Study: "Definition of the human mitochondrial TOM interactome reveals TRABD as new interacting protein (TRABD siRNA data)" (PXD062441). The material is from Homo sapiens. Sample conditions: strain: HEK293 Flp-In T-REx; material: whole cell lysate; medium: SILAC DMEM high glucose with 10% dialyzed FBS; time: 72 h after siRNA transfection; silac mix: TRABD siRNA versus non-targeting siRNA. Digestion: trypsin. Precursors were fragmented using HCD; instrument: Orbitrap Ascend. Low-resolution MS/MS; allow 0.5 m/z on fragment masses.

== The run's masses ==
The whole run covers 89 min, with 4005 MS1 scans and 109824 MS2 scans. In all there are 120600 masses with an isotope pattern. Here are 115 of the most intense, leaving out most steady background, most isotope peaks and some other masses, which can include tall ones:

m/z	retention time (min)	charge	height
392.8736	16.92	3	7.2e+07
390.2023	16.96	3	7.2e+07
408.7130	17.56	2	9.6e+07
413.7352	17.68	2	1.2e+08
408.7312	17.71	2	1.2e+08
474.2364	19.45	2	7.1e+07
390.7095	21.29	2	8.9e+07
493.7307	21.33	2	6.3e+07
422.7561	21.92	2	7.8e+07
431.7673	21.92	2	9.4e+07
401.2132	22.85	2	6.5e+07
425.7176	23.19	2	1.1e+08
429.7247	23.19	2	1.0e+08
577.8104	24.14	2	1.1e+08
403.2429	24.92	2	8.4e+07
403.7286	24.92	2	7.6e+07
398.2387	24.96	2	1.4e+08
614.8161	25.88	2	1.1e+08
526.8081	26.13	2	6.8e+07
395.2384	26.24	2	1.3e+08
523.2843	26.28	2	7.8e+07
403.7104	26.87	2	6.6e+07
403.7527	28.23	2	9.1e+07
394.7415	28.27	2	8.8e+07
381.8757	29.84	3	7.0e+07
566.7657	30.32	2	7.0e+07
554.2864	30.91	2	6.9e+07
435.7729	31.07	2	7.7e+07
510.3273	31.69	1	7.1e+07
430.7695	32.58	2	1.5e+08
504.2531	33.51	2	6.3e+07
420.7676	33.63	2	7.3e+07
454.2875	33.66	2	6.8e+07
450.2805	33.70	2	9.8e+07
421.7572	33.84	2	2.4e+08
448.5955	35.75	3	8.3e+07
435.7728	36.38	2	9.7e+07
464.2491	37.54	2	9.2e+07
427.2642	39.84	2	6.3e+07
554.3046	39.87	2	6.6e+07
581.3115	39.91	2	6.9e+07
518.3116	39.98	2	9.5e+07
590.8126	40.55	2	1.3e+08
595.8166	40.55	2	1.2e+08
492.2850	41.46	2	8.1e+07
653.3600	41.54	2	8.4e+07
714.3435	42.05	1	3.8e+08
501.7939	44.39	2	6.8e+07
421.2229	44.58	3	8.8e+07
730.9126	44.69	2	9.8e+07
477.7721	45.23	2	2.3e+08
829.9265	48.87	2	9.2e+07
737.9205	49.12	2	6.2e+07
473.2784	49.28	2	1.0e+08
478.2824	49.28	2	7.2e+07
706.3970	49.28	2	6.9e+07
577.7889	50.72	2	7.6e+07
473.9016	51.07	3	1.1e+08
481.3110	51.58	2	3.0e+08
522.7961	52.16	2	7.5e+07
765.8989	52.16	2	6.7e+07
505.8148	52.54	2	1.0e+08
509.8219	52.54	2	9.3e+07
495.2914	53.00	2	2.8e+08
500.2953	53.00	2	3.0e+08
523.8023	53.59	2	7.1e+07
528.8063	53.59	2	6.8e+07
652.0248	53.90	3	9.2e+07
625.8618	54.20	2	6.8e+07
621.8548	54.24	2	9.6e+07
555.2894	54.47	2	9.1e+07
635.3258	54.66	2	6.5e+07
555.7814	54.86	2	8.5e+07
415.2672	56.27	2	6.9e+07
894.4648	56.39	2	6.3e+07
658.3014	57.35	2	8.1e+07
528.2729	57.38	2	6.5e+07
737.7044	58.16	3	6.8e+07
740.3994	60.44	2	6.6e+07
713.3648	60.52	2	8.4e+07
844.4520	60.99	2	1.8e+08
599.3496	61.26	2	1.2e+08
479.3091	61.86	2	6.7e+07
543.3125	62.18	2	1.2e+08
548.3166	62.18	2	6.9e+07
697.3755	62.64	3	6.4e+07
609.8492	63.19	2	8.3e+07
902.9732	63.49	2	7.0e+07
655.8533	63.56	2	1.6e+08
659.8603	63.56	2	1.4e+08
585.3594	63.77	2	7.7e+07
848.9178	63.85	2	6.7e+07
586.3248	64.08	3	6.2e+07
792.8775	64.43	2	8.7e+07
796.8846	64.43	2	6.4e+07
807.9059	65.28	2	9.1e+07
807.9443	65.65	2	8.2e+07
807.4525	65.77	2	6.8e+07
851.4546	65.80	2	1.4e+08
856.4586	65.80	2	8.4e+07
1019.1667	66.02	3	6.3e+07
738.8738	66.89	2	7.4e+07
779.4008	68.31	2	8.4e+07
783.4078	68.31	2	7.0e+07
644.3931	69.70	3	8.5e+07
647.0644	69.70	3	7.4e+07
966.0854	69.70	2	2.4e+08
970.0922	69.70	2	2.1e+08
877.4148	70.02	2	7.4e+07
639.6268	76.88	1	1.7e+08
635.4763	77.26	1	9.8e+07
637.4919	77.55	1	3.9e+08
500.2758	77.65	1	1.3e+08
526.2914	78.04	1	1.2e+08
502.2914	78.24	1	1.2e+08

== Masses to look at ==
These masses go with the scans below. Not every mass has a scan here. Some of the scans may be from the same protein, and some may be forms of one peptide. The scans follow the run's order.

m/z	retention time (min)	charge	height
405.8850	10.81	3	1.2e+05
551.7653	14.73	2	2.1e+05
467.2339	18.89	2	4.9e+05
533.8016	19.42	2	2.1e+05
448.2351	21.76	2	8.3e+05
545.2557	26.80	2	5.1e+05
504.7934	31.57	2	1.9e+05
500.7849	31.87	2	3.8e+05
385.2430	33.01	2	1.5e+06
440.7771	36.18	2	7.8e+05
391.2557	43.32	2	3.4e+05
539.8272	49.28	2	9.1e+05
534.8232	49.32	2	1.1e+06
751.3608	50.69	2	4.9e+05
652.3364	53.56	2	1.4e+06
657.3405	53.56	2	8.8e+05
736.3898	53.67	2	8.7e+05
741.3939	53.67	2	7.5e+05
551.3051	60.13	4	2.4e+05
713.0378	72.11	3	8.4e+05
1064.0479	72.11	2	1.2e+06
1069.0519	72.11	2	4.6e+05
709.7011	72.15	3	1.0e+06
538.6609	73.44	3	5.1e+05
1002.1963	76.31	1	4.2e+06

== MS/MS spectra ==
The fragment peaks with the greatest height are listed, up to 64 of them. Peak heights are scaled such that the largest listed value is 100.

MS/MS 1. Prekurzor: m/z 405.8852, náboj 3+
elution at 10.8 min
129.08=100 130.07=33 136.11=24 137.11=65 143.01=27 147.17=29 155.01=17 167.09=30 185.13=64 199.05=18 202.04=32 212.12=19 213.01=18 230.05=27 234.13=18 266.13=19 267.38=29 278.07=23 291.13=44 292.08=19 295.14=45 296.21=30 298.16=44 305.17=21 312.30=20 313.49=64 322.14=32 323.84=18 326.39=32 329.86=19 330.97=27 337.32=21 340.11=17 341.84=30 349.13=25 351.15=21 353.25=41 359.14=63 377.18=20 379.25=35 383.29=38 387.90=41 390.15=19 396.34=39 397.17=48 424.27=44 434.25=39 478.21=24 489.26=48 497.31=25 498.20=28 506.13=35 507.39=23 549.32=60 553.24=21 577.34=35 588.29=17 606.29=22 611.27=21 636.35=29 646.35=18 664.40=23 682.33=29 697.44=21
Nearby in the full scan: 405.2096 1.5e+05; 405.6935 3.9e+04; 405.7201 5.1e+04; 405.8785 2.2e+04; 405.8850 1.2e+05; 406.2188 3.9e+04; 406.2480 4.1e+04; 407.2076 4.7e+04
Peaks accounted for: 167.09 y1-H2O; 185.13 y1; 295.14 b2; 298.16 y2; 397.17 y6++; 424.27 b3; 434.25 y3; 507.39 b8-H2O++; 549.32 y4; 553.24 b4
Top candidate: R[Label:13C(6)15N(4)]QEENDK[Label:13C(6)15N(2)]LR[Label:13C(6)15N(4)]
Confidence in the match: 99%
Next best: none

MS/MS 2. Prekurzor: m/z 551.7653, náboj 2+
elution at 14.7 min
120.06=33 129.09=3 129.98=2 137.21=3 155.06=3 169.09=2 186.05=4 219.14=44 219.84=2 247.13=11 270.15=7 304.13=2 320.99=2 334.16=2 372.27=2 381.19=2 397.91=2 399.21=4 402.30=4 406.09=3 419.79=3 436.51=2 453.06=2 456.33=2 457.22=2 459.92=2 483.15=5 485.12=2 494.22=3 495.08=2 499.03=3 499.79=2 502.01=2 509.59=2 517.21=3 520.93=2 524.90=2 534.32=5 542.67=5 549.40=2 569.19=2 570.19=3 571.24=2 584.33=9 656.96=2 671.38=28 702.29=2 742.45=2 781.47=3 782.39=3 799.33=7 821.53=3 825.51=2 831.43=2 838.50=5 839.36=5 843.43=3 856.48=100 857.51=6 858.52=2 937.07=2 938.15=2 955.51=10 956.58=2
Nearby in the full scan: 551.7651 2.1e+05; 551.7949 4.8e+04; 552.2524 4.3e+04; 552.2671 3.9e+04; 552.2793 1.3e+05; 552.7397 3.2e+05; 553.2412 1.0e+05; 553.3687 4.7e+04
Peaks accounted for: 137.21 y1-H2O; 155.06 y1; 219.14 a2; 247.13 b2; 270.15 y2; 381.19 y3-H2O; 399.21 y3; 584.33 y5; 671.38 y6; 781.47 y7-H2O; 799.33 y7; 838.50 y8-H2O; 839.36 y8-NH3; 856.48 y8; 857.51 y8 iso1; 955.51 y9; 956.58 y9 iso1
Top candidate: FVGQSGQEDK[Label:13C(6)15N(2)]
Confidence in the match: 99%
Next best: none

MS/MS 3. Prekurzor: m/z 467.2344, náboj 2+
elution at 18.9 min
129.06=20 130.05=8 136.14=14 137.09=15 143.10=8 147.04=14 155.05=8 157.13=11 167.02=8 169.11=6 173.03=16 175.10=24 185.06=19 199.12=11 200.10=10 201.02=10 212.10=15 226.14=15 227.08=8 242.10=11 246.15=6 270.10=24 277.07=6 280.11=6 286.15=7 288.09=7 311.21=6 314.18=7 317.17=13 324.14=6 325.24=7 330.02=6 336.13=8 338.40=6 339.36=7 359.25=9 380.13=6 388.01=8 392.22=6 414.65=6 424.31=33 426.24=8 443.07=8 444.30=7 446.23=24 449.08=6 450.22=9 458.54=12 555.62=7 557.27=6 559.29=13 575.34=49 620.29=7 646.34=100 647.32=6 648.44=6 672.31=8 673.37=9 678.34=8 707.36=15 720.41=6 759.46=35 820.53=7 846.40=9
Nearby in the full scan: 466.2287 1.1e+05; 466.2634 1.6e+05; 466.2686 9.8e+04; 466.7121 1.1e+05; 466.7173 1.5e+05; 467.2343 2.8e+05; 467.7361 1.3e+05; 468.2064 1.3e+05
Peaks accounted for: 157.13 y1-H2O; 175.10 y1; 270.10 y2-H2O; 288.09 y2; 426.24 b4-H2O; 458.54 precursor-H2O++; 559.29 b5; 646.34 b6; 647.32 b6 iso1; 759.46 b7
Top candidate: KADEDSIR
Confidence in the match: 45%
Next best: LASSGDDLR, 5%
More than one peptide fits the precursor and some of the fragments.

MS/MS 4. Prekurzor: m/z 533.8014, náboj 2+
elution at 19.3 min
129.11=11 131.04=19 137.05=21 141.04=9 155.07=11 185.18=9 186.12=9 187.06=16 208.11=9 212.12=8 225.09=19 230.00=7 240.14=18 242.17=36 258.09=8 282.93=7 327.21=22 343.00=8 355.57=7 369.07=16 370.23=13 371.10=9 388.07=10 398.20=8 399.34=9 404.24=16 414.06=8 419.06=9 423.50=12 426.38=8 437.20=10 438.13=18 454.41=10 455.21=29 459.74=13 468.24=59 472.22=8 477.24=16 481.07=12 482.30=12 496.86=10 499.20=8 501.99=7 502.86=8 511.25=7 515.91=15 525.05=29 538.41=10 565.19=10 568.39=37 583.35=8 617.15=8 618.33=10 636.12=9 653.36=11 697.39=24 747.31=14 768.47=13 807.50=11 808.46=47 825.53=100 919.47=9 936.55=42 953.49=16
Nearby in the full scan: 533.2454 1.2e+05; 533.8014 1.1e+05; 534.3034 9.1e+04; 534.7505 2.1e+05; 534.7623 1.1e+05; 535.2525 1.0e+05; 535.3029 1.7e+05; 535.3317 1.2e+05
Peaks accounted for: 155.07 y1; 225.09 b2-NH3; 242.17 b2; 327.21 y3; 370.23 b3; 455.21 y4; 468.24 y8-H2O++; 477.24 y8++; 499.20 b4; 525.05 precursor-H2O++; 568.39 y5; 697.39 y6; 807.50 y7-H2O; 808.46 y7-NH3; 825.53 y7; 953.49 y8
Top candidate: IQQELQTAK[Label:13C(6)15N(2)]
Confidence in the match: 99%
Next best: none

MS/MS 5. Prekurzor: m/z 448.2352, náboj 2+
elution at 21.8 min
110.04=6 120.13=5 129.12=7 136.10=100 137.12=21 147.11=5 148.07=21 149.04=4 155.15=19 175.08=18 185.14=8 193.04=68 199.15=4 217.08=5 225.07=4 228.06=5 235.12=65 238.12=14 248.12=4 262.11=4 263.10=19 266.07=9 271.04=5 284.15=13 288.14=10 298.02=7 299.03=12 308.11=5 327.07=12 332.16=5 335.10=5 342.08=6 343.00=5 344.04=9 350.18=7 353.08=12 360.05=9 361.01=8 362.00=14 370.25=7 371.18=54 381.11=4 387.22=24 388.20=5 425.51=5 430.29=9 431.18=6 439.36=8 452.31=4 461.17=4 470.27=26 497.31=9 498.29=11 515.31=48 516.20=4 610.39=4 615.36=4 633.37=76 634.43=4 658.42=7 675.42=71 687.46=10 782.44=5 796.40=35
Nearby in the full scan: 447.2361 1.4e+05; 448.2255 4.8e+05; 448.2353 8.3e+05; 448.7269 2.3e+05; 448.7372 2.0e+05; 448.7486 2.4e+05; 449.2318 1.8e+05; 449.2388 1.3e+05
Peaks accounted for: 136.10 immonium Y; 155.15 y1; 235.12 a2; 263.10 b2; 266.07 y2-H2O; 284.15 y2; 371.18 y3; 439.36 precursor-H2O++; 452.31 y4-H2O; 470.27 y4; 497.31 a4; 615.36 y5-H2O; 633.37 y5; 634.43 y5 iso1; 796.40 y6
Top candidate: VYYVSEK[Label:13C(6)15N(2)]
Confidence in the match: 99%
Next best: none

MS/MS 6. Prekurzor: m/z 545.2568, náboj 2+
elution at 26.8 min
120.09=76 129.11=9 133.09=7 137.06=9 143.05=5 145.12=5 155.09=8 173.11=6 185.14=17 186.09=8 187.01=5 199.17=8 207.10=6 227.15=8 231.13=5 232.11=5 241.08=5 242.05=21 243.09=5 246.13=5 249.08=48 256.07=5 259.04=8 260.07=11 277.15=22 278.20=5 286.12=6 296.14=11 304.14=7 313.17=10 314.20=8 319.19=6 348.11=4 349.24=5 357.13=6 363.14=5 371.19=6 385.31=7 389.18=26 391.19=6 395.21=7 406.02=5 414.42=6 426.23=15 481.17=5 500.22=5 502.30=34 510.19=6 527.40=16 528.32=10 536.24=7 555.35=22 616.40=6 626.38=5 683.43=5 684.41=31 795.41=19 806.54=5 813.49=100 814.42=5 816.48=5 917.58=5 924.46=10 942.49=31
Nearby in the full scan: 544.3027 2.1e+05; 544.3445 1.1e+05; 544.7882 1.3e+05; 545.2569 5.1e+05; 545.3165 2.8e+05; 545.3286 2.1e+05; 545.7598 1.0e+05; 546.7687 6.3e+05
Peaks accounted for: 185.14 y1; 249.08 a2; 259.04 b2-H2O; 260.07 b2-NH3; 277.15 b2; 296.14 y2-NH3; 313.17 y2; 389.18 b3-NH3; 426.23 y3; 536.24 precursor-H2O++; 555.35 y4; 684.41 y5; 795.41 y6-H2O; 813.49 y6; 814.42 y6 iso1; 924.46 y7-H2O; 942.49 y7
Top candidate: FEEEELQR[Label:13C(6)15N(4)]
Confidence in the match: 99%
Next best: none

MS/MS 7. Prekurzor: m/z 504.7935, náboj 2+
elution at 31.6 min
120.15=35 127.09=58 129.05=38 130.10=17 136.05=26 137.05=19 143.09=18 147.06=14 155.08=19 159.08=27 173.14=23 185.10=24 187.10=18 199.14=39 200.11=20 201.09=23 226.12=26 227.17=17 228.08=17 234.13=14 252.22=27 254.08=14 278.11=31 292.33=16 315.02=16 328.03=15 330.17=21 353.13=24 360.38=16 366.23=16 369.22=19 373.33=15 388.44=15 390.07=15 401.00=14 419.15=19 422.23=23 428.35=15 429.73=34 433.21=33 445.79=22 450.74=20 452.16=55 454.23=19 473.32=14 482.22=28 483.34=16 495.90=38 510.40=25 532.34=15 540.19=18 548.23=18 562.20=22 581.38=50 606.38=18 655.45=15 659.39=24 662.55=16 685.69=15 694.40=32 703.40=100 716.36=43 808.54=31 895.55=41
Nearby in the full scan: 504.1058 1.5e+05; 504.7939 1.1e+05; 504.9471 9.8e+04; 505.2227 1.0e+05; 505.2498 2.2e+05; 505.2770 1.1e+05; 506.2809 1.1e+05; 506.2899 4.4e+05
Peaks accounted for: 155.08 y1; 173.14 a2; 201.09 b2; 252.22 y2; 353.13 y3; 428.35 b4; 482.22 y4; 495.90 precursor-H2O++; 581.38 y5; 694.40 y6; 808.54 y7; 895.55 y8
Top candidate: LSNLVETPK[Label:13C(6)15N(2)]
Confidence in the match: 99%
Next best: none

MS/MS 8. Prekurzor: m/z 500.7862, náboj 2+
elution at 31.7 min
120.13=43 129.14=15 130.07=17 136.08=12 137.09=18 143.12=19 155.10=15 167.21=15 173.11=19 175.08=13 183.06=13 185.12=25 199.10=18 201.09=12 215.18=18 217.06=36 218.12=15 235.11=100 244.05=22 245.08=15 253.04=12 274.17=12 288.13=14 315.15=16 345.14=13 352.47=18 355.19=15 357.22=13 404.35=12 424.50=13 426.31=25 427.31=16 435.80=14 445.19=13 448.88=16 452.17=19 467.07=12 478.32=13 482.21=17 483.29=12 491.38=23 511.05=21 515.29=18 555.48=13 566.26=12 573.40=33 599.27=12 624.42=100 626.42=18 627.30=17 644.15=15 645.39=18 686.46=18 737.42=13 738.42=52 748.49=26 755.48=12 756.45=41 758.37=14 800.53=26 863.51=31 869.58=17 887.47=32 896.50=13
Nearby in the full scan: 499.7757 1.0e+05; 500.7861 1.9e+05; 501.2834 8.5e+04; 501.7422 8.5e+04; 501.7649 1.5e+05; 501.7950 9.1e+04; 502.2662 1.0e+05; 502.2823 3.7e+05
Relative to scan 7, this peptide measures about 8.01 Da lighter. Shared peaks include that scan's b2. Moved by the same mass: scan 7's y2 to 244.05, y3 to 345.14, y5 to 573.40, y6 to 686.46, y7 to 800.53.
Peaks accounted for: 129.14 y1-H2O; 130.07 y1-NH3; 173.11 a2; 183.06 b2-H2O; 201.09 b2; 244.05 y2; 315.15 b3; 345.14 y3; 573.40 y5; 686.46 y6; 800.53 y7; 887.47 y8
Top candidate: LSNLVETPK
Confidence in the match: 99%
Next best: none

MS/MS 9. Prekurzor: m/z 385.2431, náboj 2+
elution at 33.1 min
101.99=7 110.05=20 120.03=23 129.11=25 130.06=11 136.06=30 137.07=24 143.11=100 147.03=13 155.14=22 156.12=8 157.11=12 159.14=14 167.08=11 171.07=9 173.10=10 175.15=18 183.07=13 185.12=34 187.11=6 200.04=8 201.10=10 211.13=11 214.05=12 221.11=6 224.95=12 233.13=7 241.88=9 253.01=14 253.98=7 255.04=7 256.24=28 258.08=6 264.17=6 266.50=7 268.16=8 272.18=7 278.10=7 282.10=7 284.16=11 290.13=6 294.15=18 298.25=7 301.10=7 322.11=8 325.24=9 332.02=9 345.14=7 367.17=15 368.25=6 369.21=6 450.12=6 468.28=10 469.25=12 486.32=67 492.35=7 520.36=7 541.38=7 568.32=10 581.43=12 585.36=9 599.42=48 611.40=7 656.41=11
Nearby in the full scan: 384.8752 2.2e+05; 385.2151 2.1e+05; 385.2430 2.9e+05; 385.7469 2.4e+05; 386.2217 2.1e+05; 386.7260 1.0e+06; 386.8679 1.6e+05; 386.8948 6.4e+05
Peaks accounted for: 157.11 a2; 167.08 b2-H2O or y1-H2O; 185.12 y1 or b2; 258.08 a3; 268.16 b3-H2O; 284.16 y2; 468.28 b5-H2O; 486.32 b5; 585.36 y5 or b6; 656.41 y6
Top candidate: LATLSVR[Label:13C(6)15N(4)]
Confidence in the match: 65%
Next best: IAVEIPK, 15%
More than one peptide fits the precursor and some of the fragments.

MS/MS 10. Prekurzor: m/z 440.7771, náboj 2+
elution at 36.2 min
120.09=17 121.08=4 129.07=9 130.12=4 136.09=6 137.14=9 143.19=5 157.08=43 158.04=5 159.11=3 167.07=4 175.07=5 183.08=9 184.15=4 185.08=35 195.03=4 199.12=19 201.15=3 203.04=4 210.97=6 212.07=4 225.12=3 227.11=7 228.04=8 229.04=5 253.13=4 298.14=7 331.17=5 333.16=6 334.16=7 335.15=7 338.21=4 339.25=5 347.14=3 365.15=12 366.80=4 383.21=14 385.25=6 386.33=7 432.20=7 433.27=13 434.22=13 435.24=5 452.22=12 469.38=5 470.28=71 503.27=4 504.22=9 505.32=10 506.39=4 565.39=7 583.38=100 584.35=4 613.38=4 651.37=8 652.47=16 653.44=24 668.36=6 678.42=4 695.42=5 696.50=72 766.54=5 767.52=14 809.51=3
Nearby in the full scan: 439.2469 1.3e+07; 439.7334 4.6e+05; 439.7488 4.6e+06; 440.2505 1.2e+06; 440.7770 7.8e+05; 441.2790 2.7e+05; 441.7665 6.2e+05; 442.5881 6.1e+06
Peaks accounted for: 157.08 a2; 185.08 y1 or b2; 298.14 b3; 365.15 y3-H2O; 383.21 y3; 452.22 y4-H2O; 470.28 y4; 565.39 y5-H2O; 583.38 y5; 584.35 y5 iso1; 696.50 y6; 809.51 y7
Top candidate: ALILSPTR[Label:13C(6)15N(4)]
Confidence in the match: 65%
Next best: ALIISPTR[Label:13C(6)15N(4)], 35%
Mass alone cannot separate the I and L versions.

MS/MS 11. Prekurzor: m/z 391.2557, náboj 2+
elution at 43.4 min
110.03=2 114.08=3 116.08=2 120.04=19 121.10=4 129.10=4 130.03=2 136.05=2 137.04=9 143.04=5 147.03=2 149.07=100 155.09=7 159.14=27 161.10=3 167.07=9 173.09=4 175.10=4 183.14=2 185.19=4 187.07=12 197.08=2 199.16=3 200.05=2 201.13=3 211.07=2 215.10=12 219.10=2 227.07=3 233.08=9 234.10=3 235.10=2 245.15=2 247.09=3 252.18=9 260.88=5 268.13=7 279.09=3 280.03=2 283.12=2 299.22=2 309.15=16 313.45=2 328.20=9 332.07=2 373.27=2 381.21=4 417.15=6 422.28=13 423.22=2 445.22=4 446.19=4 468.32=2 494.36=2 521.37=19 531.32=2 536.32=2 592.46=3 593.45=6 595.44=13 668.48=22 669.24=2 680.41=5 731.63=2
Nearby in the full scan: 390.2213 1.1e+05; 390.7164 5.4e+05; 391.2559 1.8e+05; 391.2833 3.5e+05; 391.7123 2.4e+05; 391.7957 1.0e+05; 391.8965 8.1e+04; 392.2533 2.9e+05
Peaks accounted for: 120.04 immonium F; 137.04 y1-H2O; 155.09 y1; 233.08 a2; 252.18 y2; 309.15 y3; 422.28 y4; 423.22 y4 iso1; 521.37 y5; 668.48 y6
Top candidate: IFVLGPK[Label:13C(6)15N(2)]
Confidence in the match: 95%
Next best: IFVIGPK[Label:13C(6)15N(2)], 5%
Mass alone cannot separate the I and L versions.

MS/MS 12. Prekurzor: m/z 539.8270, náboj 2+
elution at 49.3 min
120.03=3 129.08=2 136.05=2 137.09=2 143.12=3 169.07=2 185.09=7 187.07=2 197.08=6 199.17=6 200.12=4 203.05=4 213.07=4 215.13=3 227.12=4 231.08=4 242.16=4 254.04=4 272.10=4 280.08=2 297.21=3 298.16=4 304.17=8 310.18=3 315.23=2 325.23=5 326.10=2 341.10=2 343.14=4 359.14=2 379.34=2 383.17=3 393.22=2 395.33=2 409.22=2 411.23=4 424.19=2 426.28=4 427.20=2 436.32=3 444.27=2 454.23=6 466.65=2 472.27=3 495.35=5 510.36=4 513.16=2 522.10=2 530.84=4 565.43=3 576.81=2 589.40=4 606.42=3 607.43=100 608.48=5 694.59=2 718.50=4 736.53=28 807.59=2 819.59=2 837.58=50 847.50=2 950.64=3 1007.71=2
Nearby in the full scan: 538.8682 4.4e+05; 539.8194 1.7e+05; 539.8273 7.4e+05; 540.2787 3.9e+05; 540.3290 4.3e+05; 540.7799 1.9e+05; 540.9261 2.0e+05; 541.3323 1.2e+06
Peaks accounted for: 129.08 b2; 185.09 y1; 242.16 b3; 298.16 y2; 304.17 y5++; 325.23 b4-H2O; 343.14 b4; 393.22 y3-H2O; 411.23 y3; 454.23 b5-H2O; 472.27 b5; 510.36 y4; 530.84 precursor-H2O++; 589.40 y5-H2O; 607.43 y5; 608.48 y5 iso1; 718.50 y6-H2O; 736.53 y6; 837.58 y7; 950.64 y8
Top candidate: AGLTEPVLIR[Label:13C(6)15N(4)]
Confidence in the match: 99%
Next best: none

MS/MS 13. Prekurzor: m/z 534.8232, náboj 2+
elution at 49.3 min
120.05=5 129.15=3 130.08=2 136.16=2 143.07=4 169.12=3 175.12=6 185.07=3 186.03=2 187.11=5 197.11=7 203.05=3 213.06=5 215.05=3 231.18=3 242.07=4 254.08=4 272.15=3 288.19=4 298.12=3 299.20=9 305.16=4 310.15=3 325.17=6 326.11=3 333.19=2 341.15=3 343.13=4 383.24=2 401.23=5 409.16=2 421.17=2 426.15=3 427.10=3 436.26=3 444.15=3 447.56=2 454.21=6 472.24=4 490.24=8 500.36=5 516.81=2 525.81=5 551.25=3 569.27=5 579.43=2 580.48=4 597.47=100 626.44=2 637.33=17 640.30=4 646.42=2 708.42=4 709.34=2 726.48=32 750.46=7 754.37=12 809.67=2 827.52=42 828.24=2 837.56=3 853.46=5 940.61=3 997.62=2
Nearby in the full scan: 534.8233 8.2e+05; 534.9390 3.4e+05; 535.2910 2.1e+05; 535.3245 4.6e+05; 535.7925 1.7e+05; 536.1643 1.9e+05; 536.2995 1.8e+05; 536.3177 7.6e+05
Compared with scan 12, the neutral mass is about 10.01 Da lighter. Recurring here: scan 12's b2, b3, b4 and b5. Moved by the same mass: scan 12's y1 to 175.12, y2 to 288.19, y3 to 401.23, y4 to 500.36, y5 to 597.47.
Peaks accounted for: 129.15 b2; 175.12 y1; 242.07 b3; 288.19 y2; 299.20 y5++; 325.17 b4-H2O; 343.13 b4; 383.24 y3-H2O; 401.23 y3; 454.21 b5-H2O; 472.24 b5; 500.36 y4; 551.25 b6-H2O; 569.27 b6; 579.43 y5-H2O; 597.47 y5; 708.42 y6-H2O; 726.48 y6; 827.52 y7; 940.61 y8; 997.62 y9
Top candidate: AGLTEPVLIR
Confidence in the match: 99%
Next best: none

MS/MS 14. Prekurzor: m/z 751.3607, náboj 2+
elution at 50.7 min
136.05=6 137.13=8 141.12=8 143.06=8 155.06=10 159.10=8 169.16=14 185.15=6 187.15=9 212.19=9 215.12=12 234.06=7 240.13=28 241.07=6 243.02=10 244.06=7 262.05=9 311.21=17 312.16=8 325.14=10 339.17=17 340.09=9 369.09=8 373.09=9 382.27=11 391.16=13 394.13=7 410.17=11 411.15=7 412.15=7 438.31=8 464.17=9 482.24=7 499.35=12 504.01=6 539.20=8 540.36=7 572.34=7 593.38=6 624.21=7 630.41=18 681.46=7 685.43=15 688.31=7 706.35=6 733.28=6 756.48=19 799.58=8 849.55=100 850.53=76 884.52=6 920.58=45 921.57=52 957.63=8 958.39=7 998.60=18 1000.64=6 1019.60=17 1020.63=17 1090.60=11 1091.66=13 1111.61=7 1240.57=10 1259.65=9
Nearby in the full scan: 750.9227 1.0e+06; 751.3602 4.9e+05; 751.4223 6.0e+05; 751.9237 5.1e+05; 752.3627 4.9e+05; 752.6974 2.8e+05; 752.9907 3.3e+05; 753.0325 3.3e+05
Peaks accounted for: 137.13 y1-H2O; 155.06 y1; 159.10 immonium W; 212.19 y2; 234.06 a2; 262.05 b2; 325.14 y3; 373.09 b3-H2O; 391.16 b3; 482.24 y5-NH3; 499.35 y5; 685.43 y6; 756.48 y7; 884.52 y8; 998.60 y9; 1090.60 b9; 1111.61 y10; 1240.57 y11
Top candidate: C[Carbamidomethyl]TELNQAWSSLGK[Label:13C(6)15N(2)]
Confidence in the match: 99%
Next best: none

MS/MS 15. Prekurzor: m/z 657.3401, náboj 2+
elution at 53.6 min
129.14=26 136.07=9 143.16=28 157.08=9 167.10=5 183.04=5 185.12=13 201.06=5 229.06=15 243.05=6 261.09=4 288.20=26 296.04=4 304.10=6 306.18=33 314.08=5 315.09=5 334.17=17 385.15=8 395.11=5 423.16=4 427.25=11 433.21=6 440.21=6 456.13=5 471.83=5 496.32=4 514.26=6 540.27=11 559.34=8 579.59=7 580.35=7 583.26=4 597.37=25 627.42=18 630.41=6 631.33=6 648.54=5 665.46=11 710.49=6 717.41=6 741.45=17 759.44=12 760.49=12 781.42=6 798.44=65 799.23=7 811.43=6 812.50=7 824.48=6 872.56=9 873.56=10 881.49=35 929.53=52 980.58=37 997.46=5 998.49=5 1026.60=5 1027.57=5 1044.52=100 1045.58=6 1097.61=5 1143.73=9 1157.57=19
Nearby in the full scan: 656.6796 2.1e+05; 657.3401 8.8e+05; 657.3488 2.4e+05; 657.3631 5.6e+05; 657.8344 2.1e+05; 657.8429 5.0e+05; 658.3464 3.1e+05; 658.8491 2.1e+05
Peaks accounted for: 129.14 a2; 157.08 b2; 167.10 y1-H2O; 185.12 y1; 314.08 y2; 385.15 b4; 427.25 y3; 540.27 y4; 627.42 y5; 648.54 precursor-H2O++; 741.45 y6; 781.42 y7-NH3; 798.44 y7; 929.53 y8; 1026.60 y9-H2O; 1027.57 y9-NH3; 1044.52 y9; 1045.58 y9 iso1; 1157.57 y10
Top candidate: GVIDMGNSLIER[Label:13C(6)15N(4)]
Confidence in the match: 99%
Next best: none

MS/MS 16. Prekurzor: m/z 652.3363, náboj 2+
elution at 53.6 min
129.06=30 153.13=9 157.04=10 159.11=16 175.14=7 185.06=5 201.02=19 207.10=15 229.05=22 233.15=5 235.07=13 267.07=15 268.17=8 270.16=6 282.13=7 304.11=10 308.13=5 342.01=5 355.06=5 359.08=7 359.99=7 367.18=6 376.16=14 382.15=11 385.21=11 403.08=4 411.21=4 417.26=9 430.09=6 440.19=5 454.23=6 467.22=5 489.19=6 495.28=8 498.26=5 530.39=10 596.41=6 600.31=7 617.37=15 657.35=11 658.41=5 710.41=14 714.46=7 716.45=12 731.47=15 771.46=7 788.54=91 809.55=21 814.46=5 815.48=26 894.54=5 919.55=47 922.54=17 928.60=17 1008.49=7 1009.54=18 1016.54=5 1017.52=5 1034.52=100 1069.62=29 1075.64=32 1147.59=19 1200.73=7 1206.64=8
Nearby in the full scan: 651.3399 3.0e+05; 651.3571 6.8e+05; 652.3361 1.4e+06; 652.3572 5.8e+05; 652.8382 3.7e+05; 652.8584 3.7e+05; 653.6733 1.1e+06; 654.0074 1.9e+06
Against scan 15, this peptide measures about 10.01 Da lighter. Shared peaks include that scan's b2 and b4. Moved by the same mass: that scan's y1 to 175.14, y2 to 304.11, y3 to 417.26, y4 to 530.39, y5 to 617.37.
Peaks accounted for: 129.06 a2; 157.04 b2; 175.14 y1; 270.16 b3; 304.11 y2; 367.18 b4-H2O; 385.21 b4; 417.26 y3; 498.26 b5-H2O; 530.39 y4; 600.31 y5-NH3; 617.37 y5; 714.46 y6-NH3; 731.47 y6; 771.46 y7-NH3; 788.54 y7; 919.55 y8; 1016.54 y9-H2O; 1017.52 y9-NH3; 1034.52 y9; 1147.59 y10
Top candidate: GVIDMGNSLIER
Confidence in the match: 99%
Next best: none

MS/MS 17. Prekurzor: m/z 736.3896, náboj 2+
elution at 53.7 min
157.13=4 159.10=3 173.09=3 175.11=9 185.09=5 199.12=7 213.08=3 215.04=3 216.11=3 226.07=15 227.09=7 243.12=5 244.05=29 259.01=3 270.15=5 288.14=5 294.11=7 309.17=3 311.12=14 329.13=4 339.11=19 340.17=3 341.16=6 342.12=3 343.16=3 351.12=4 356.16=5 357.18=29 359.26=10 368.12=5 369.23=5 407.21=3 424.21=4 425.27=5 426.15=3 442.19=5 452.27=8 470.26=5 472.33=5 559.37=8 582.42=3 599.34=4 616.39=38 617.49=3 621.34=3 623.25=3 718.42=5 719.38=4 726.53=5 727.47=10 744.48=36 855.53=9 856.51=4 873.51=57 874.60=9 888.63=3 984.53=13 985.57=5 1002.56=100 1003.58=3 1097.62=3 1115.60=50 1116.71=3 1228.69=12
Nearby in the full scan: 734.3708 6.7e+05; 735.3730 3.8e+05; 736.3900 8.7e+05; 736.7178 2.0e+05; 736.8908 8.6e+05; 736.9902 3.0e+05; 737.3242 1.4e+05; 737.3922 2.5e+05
Peaks accounted for: 157.13 y1-H2O; 175.11 y1; 216.11 a2; 226.07 b2-H2O; 244.05 b2; 270.15 y2-H2O; 288.14 y2; 329.13 a3; 339.11 b3-H2O; 341.16 y3-H2O; 357.18 b3; 359.26 y3; 442.19 a4; 452.27 b4-H2O; 470.26 b4; 472.33 y4; 559.37 y5; 582.42 b5-NH3; 616.39 y6; 617.49 y6 iso1; 726.53 y7-H2O; 727.47 precursor-H2O++; 744.48 y7; 855.53 y8-H2O; 873.51 y8; 874.60 y8 iso1; 984.53 y9-H2O; 1002.56 y9; 1003.58 y9 iso1; 1097.62 y10-H2O; 1115.60 y10; 1116.71 y10 iso1; 1228.69 y11
Top candidate: ENLLEEQGSIALR
Confidence in the match: 99%
Next best: none

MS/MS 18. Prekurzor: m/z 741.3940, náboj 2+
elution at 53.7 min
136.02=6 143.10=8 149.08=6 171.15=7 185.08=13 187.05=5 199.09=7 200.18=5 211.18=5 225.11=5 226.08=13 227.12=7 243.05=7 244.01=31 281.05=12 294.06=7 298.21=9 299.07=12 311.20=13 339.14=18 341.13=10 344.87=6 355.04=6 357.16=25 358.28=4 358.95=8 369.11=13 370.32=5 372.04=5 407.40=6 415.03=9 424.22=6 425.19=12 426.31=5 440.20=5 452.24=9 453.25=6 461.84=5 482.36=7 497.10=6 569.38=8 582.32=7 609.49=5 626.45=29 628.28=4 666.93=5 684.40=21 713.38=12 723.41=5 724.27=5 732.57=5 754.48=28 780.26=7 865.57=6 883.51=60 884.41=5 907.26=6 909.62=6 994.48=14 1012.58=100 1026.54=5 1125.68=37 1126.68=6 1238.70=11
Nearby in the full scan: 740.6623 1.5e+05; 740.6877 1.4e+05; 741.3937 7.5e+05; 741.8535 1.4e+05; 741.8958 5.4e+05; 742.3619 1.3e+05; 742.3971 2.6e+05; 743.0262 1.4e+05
Relative to scan 17, the neutral mass is about 10.01 Da heavier. Shared peaks include scan 17's b2 and b3. Moved by the same mass: scan 17's y1 to 185.08, y2 to 298.21, y3 to 369.11, y4 to 482.36, y5 to 569.38.
Peaks accounted for: 185.08 y1; 226.08 b2-H2O; 244.01 b2; 298.21 y2; 339.14 b3-H2O; 357.16 b3; 358.28 b3 iso1; 369.11 y3; 452.24 b4-H2O; 482.36 y4; 569.38 y5; 582.32 b5-NH3; 626.45 y6; 732.57 precursor-H2O++; 754.48 y7; 865.57 y8-H2O; 883.51 y8; 884.41 y8 iso1; 994.48 y9-H2O; 1012.58 y9; 1125.68 y10; 1126.68 y10 iso1; 1238.70 y11
Top candidate: ENLLEEQGSIALR[Label:13C(6)15N(4)]
Confidence in the match: 99%
Next best: none

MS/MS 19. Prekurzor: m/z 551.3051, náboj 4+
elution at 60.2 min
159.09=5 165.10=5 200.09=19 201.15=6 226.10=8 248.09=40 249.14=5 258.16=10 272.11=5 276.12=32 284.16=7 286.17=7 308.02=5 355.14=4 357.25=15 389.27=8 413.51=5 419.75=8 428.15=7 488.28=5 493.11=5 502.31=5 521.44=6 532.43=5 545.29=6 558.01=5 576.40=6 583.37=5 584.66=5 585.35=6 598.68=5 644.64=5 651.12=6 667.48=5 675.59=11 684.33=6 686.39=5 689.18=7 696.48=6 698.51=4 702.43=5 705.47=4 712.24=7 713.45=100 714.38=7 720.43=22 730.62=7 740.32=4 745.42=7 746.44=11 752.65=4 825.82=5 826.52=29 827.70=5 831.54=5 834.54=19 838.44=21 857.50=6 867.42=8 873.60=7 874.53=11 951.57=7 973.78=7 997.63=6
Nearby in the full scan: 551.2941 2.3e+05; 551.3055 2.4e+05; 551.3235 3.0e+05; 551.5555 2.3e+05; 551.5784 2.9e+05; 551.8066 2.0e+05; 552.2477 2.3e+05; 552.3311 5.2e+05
Peaks accounted for: 159.09 immonium W; 200.09 b3++; 258.16 a2; 286.17 b2; 675.59 y6; 834.54 y15++; 838.44 y7; 951.57 y8
Top candidate: VWIK[Label:13C(6)15N(2)]PGAEQSFLYGNHVLK[Label:13C(6)15N(2)]
Confidence in the match: 45%
Next best: none

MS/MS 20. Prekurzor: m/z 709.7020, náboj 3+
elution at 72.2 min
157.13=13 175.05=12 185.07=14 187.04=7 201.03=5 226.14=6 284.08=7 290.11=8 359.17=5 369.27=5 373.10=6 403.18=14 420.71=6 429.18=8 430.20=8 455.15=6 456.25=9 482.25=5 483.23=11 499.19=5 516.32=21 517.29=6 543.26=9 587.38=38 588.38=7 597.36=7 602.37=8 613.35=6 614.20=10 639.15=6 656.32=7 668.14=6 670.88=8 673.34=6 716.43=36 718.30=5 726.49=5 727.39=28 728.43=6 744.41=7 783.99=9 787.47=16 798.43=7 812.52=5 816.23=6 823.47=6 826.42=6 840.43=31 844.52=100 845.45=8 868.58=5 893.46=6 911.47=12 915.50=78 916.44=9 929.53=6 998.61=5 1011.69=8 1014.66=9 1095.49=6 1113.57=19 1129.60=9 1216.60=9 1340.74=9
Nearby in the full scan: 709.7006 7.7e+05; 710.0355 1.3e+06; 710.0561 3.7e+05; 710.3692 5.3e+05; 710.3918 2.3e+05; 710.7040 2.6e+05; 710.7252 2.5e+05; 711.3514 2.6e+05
Peaks accounted for: 157.13 a2 or y1-H2O; 175.05 y1; 185.07 b2; 290.11 y2; 403.18 y3; 456.25 b9++; 483.23 b5; 516.32 y4; 517.29 y4 iso1; 587.38 y5; 588.38 y5 iso1; 670.88 b14++; 716.43 y6; 727.39 b7; 728.43 b7 iso1; 787.47 y7; 826.42 y8-H2O; 840.43 b8; 844.52 y8; 845.45 y8 iso1; 893.46 b9-H2O; 911.47 b9; 915.50 y9; 916.44 y9 iso1; 998.61 b10; 1014.66 y10; 1095.49 b11-H2O; 1113.57 b11; 1129.60 y11; 1216.60 y12; 1340.74 b14
Top candidate: ALINADELASDVAGAEALLDR
Confidence in the match: 99%
Next best: none

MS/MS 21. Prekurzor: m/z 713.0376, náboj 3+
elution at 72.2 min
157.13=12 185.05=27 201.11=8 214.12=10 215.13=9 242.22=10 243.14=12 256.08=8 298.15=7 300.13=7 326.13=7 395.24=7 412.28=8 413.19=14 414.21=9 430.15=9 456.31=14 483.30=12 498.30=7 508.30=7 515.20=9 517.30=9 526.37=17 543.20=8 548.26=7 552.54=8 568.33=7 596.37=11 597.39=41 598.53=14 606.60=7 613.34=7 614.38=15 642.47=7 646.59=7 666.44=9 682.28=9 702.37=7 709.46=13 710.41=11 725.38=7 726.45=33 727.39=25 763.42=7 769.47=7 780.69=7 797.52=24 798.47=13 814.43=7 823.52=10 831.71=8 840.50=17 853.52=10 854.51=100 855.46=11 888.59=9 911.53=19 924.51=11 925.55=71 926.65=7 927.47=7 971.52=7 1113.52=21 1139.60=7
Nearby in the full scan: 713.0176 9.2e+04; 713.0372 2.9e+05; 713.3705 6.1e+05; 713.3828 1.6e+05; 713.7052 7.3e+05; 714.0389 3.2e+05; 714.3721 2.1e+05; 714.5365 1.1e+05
Against scan 20, this peptide measures about 10.01 Da heavier. Recurring here: that scan's b5, b8, b9, b9++ and b11. Shifted by that mass: that scan's y2 to 300.13, y3 to 413.19, y4 to 526.37, y5 to 597.39, y6 to 726.45.
Peaks accounted for: 157.13 a2; 185.05 y1 or b2; 242.22 b5++; 298.15 b3; 300.13 y2; 412.28 b4; 413.19 y3; 456.31 b9++; 483.30 b5; 508.30 y4-H2O; 526.37 y4; 548.26 b11-H2O++; 597.39 y5; 598.53 y5 iso1; 642.47 b13++; 709.46 y6-NH3 or b7-H2O; 726.45 y6; 797.52 y7; 798.47 y7 iso1; 823.52 b8-NH3; 840.50 b8; 854.51 y8; 855.46 y8 iso1; 911.53 b9; 925.55 y9; 926.65 y9 iso1; 1113.52 b11; 1139.60 y11
Top candidate: ALINADELASDVAGAEALLDR[Label:13C(6)15N(4)]
Confidence in the match: 99%
Next best: none

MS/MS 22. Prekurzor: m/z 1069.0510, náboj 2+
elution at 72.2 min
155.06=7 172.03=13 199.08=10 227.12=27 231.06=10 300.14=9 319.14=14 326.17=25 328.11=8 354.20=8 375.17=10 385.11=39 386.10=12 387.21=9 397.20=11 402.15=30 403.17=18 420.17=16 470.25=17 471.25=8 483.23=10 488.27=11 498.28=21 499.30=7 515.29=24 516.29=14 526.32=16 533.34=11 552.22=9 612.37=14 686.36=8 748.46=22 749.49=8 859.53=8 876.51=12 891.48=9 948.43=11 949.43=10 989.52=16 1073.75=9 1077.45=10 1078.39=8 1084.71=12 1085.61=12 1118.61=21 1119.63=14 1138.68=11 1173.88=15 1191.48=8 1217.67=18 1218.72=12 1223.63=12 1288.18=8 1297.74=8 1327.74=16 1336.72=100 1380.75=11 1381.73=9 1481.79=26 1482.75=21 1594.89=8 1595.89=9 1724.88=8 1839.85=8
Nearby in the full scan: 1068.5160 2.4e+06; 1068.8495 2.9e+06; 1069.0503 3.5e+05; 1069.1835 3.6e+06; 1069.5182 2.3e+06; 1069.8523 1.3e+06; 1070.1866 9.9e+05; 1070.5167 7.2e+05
Peaks accounted for: 300.14 y2; 483.23 b5; 526.32 y4; 1297.74 y13; 1594.89 b17-NH3; 1595.89 b17-NH3 iso1; 1724.88 b18; 1839.85 y18
Top candidate: ALINADELASDVAGAEALLDR[Label:13C(6)15N(4)]
Confidence in the match: 30%
Next best: none

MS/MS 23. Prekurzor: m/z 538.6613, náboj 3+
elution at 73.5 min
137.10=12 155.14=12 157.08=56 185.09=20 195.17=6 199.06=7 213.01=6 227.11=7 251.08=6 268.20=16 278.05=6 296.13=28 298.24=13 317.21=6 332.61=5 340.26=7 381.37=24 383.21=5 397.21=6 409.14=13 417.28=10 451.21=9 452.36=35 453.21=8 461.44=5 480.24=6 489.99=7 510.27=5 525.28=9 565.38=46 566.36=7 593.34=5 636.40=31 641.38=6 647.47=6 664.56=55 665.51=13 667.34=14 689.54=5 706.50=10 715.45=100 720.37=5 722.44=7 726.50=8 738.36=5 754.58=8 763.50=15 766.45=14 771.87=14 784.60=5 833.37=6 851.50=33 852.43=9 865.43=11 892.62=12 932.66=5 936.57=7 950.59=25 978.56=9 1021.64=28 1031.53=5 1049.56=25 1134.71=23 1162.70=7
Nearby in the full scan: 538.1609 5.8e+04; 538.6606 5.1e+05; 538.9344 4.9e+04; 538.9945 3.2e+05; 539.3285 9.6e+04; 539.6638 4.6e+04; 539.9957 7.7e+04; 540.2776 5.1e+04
Peaks accounted for: 137.10 y1-H2O; 155.14 y1; 157.08 a2; 185.09 b2; 268.20 y2; 381.37 y3; 417.28 b8-H2O++; 452.36 y4; 453.21 y4 iso1; 480.24 b5; 525.28 b10++; 565.38 y5; 566.36 y5 iso1; 593.34 b6; 636.40 y11++; 647.47 y6-NH3; 664.56 y6; 665.51 y6 iso1; 706.50 y13-H2O++; 715.45 y13++; 722.44 b7; 771.87 y14++; 833.37 b8-H2O; 851.50 b8; 852.43 b8 iso1; 892.62 y8; 950.59 b9; 1021.64 y9; 1031.53 b10-H2O; 1049.56 b10; 1134.71 y10; 1162.70 b11
Top candidate: ALTGHLEEVVLALLK[Label:13C(6)15N(2)]
Confidence in the match: 99%
Next best: none

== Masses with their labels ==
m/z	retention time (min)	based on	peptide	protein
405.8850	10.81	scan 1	R[Label:13C(6)15N(4)]QEENDK[Label:13C(6)15N(2)]LR[Label:13C(6)15N(4)]	SPTAN1
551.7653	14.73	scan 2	FVGQSGQEDK[Label:13C(6)15N(2)]	DDX54
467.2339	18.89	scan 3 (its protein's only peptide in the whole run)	KADEDSIR (only a guess)	TP63, if the peptide is right (rests on one peptide)
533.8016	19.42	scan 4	IQQELQTAK[Label:13C(6)15N(2)]	CHMP4A
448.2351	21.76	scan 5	VYYVSEK[Label:13C(6)15N(2)]	NIP7
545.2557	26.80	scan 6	FEEEELQR[Label:13C(6)15N(4)]	DDX54
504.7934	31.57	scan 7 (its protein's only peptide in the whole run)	LSNLVETPK[Label:13C(6)15N(2)]	PHF8 (rests on one peptide)
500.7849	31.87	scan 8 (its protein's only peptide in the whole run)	LSNLVETPK	PHF8 (rests on one peptide)
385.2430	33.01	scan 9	LATLSVR[Label:13C(6)15N(4)] (uncertain)	EFL1 (or a close relative), if the peptide is right
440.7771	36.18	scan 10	ALILSPTR[Label:13C(6)15N(4)] (I or L uncertain)	DDX54 (or a close relative)
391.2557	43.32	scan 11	IFVLGPK[Label:13C(6)15N(2)]	EFL1 (or a close relative)
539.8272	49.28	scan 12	AGLTEPVLIR[Label:13C(6)15N(4)]	DDX54
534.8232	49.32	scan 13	AGLTEPVLIR	DDX54
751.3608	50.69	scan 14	C[Carbamidomethyl]TELNQAWSSLGK[Label:13C(6)15N(2)]	SPTAN1
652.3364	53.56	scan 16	GVIDMGNSLIER	SPTAN1
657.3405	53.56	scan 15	GVIDMGNSLIER[Label:13C(6)15N(4)]	SPTAN1
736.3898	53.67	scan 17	ENLLEEQGSIALR	SPTAN1
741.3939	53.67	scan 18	ENLLEEQGSIALR[Label:13C(6)15N(4)]	SPTAN1
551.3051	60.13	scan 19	VWIK[Label:13C(6)15N(2)]PGAEQSFLYGNHVLK[Label:13C(6)15N(2)] (only a guess)	NIP7, if the peptide is right
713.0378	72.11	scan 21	ALINADELASDVAGAEALLDR[Label:13C(6)15N(4)]	SPTAN1
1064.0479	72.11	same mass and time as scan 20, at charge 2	ALINADELASDVAGAEALLDR	SPTAN1
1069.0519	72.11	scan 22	ALINADELASDVAGAEALLDR[Label:13C(6)15N(4)] (only a guess)	SPTAN1, if the peptide is right
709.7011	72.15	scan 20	ALINADELASDVAGAEALLDR	SPTAN1
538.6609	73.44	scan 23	ALTGHLEEVVLALLK[Label:13C(6)15N(2)]	ANXA1
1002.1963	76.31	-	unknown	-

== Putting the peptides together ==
- Scans 1, 14, 15, 16, 17, 18, 20 and 21: 5 peptides of Spectrin alpha chain, non-erythrocytic 1 (SPTAN1, Q13813). These scans cover residues 382-402, 1033-1045, 1314-1326, 1608-1619 and 2199-2207 of its 2472 residues. Scan 22 may belong here too.
- Scans 2, 6, 10, 12 and 13: 4 peptides of ATP-dependent RNA helicase DDX54 (DDX54, Q8TDD1). These scans cover residues 169-176, 291-300, 552-559 and 739-748 of its 881 residues. 1 of the peptides could also come from a close relative.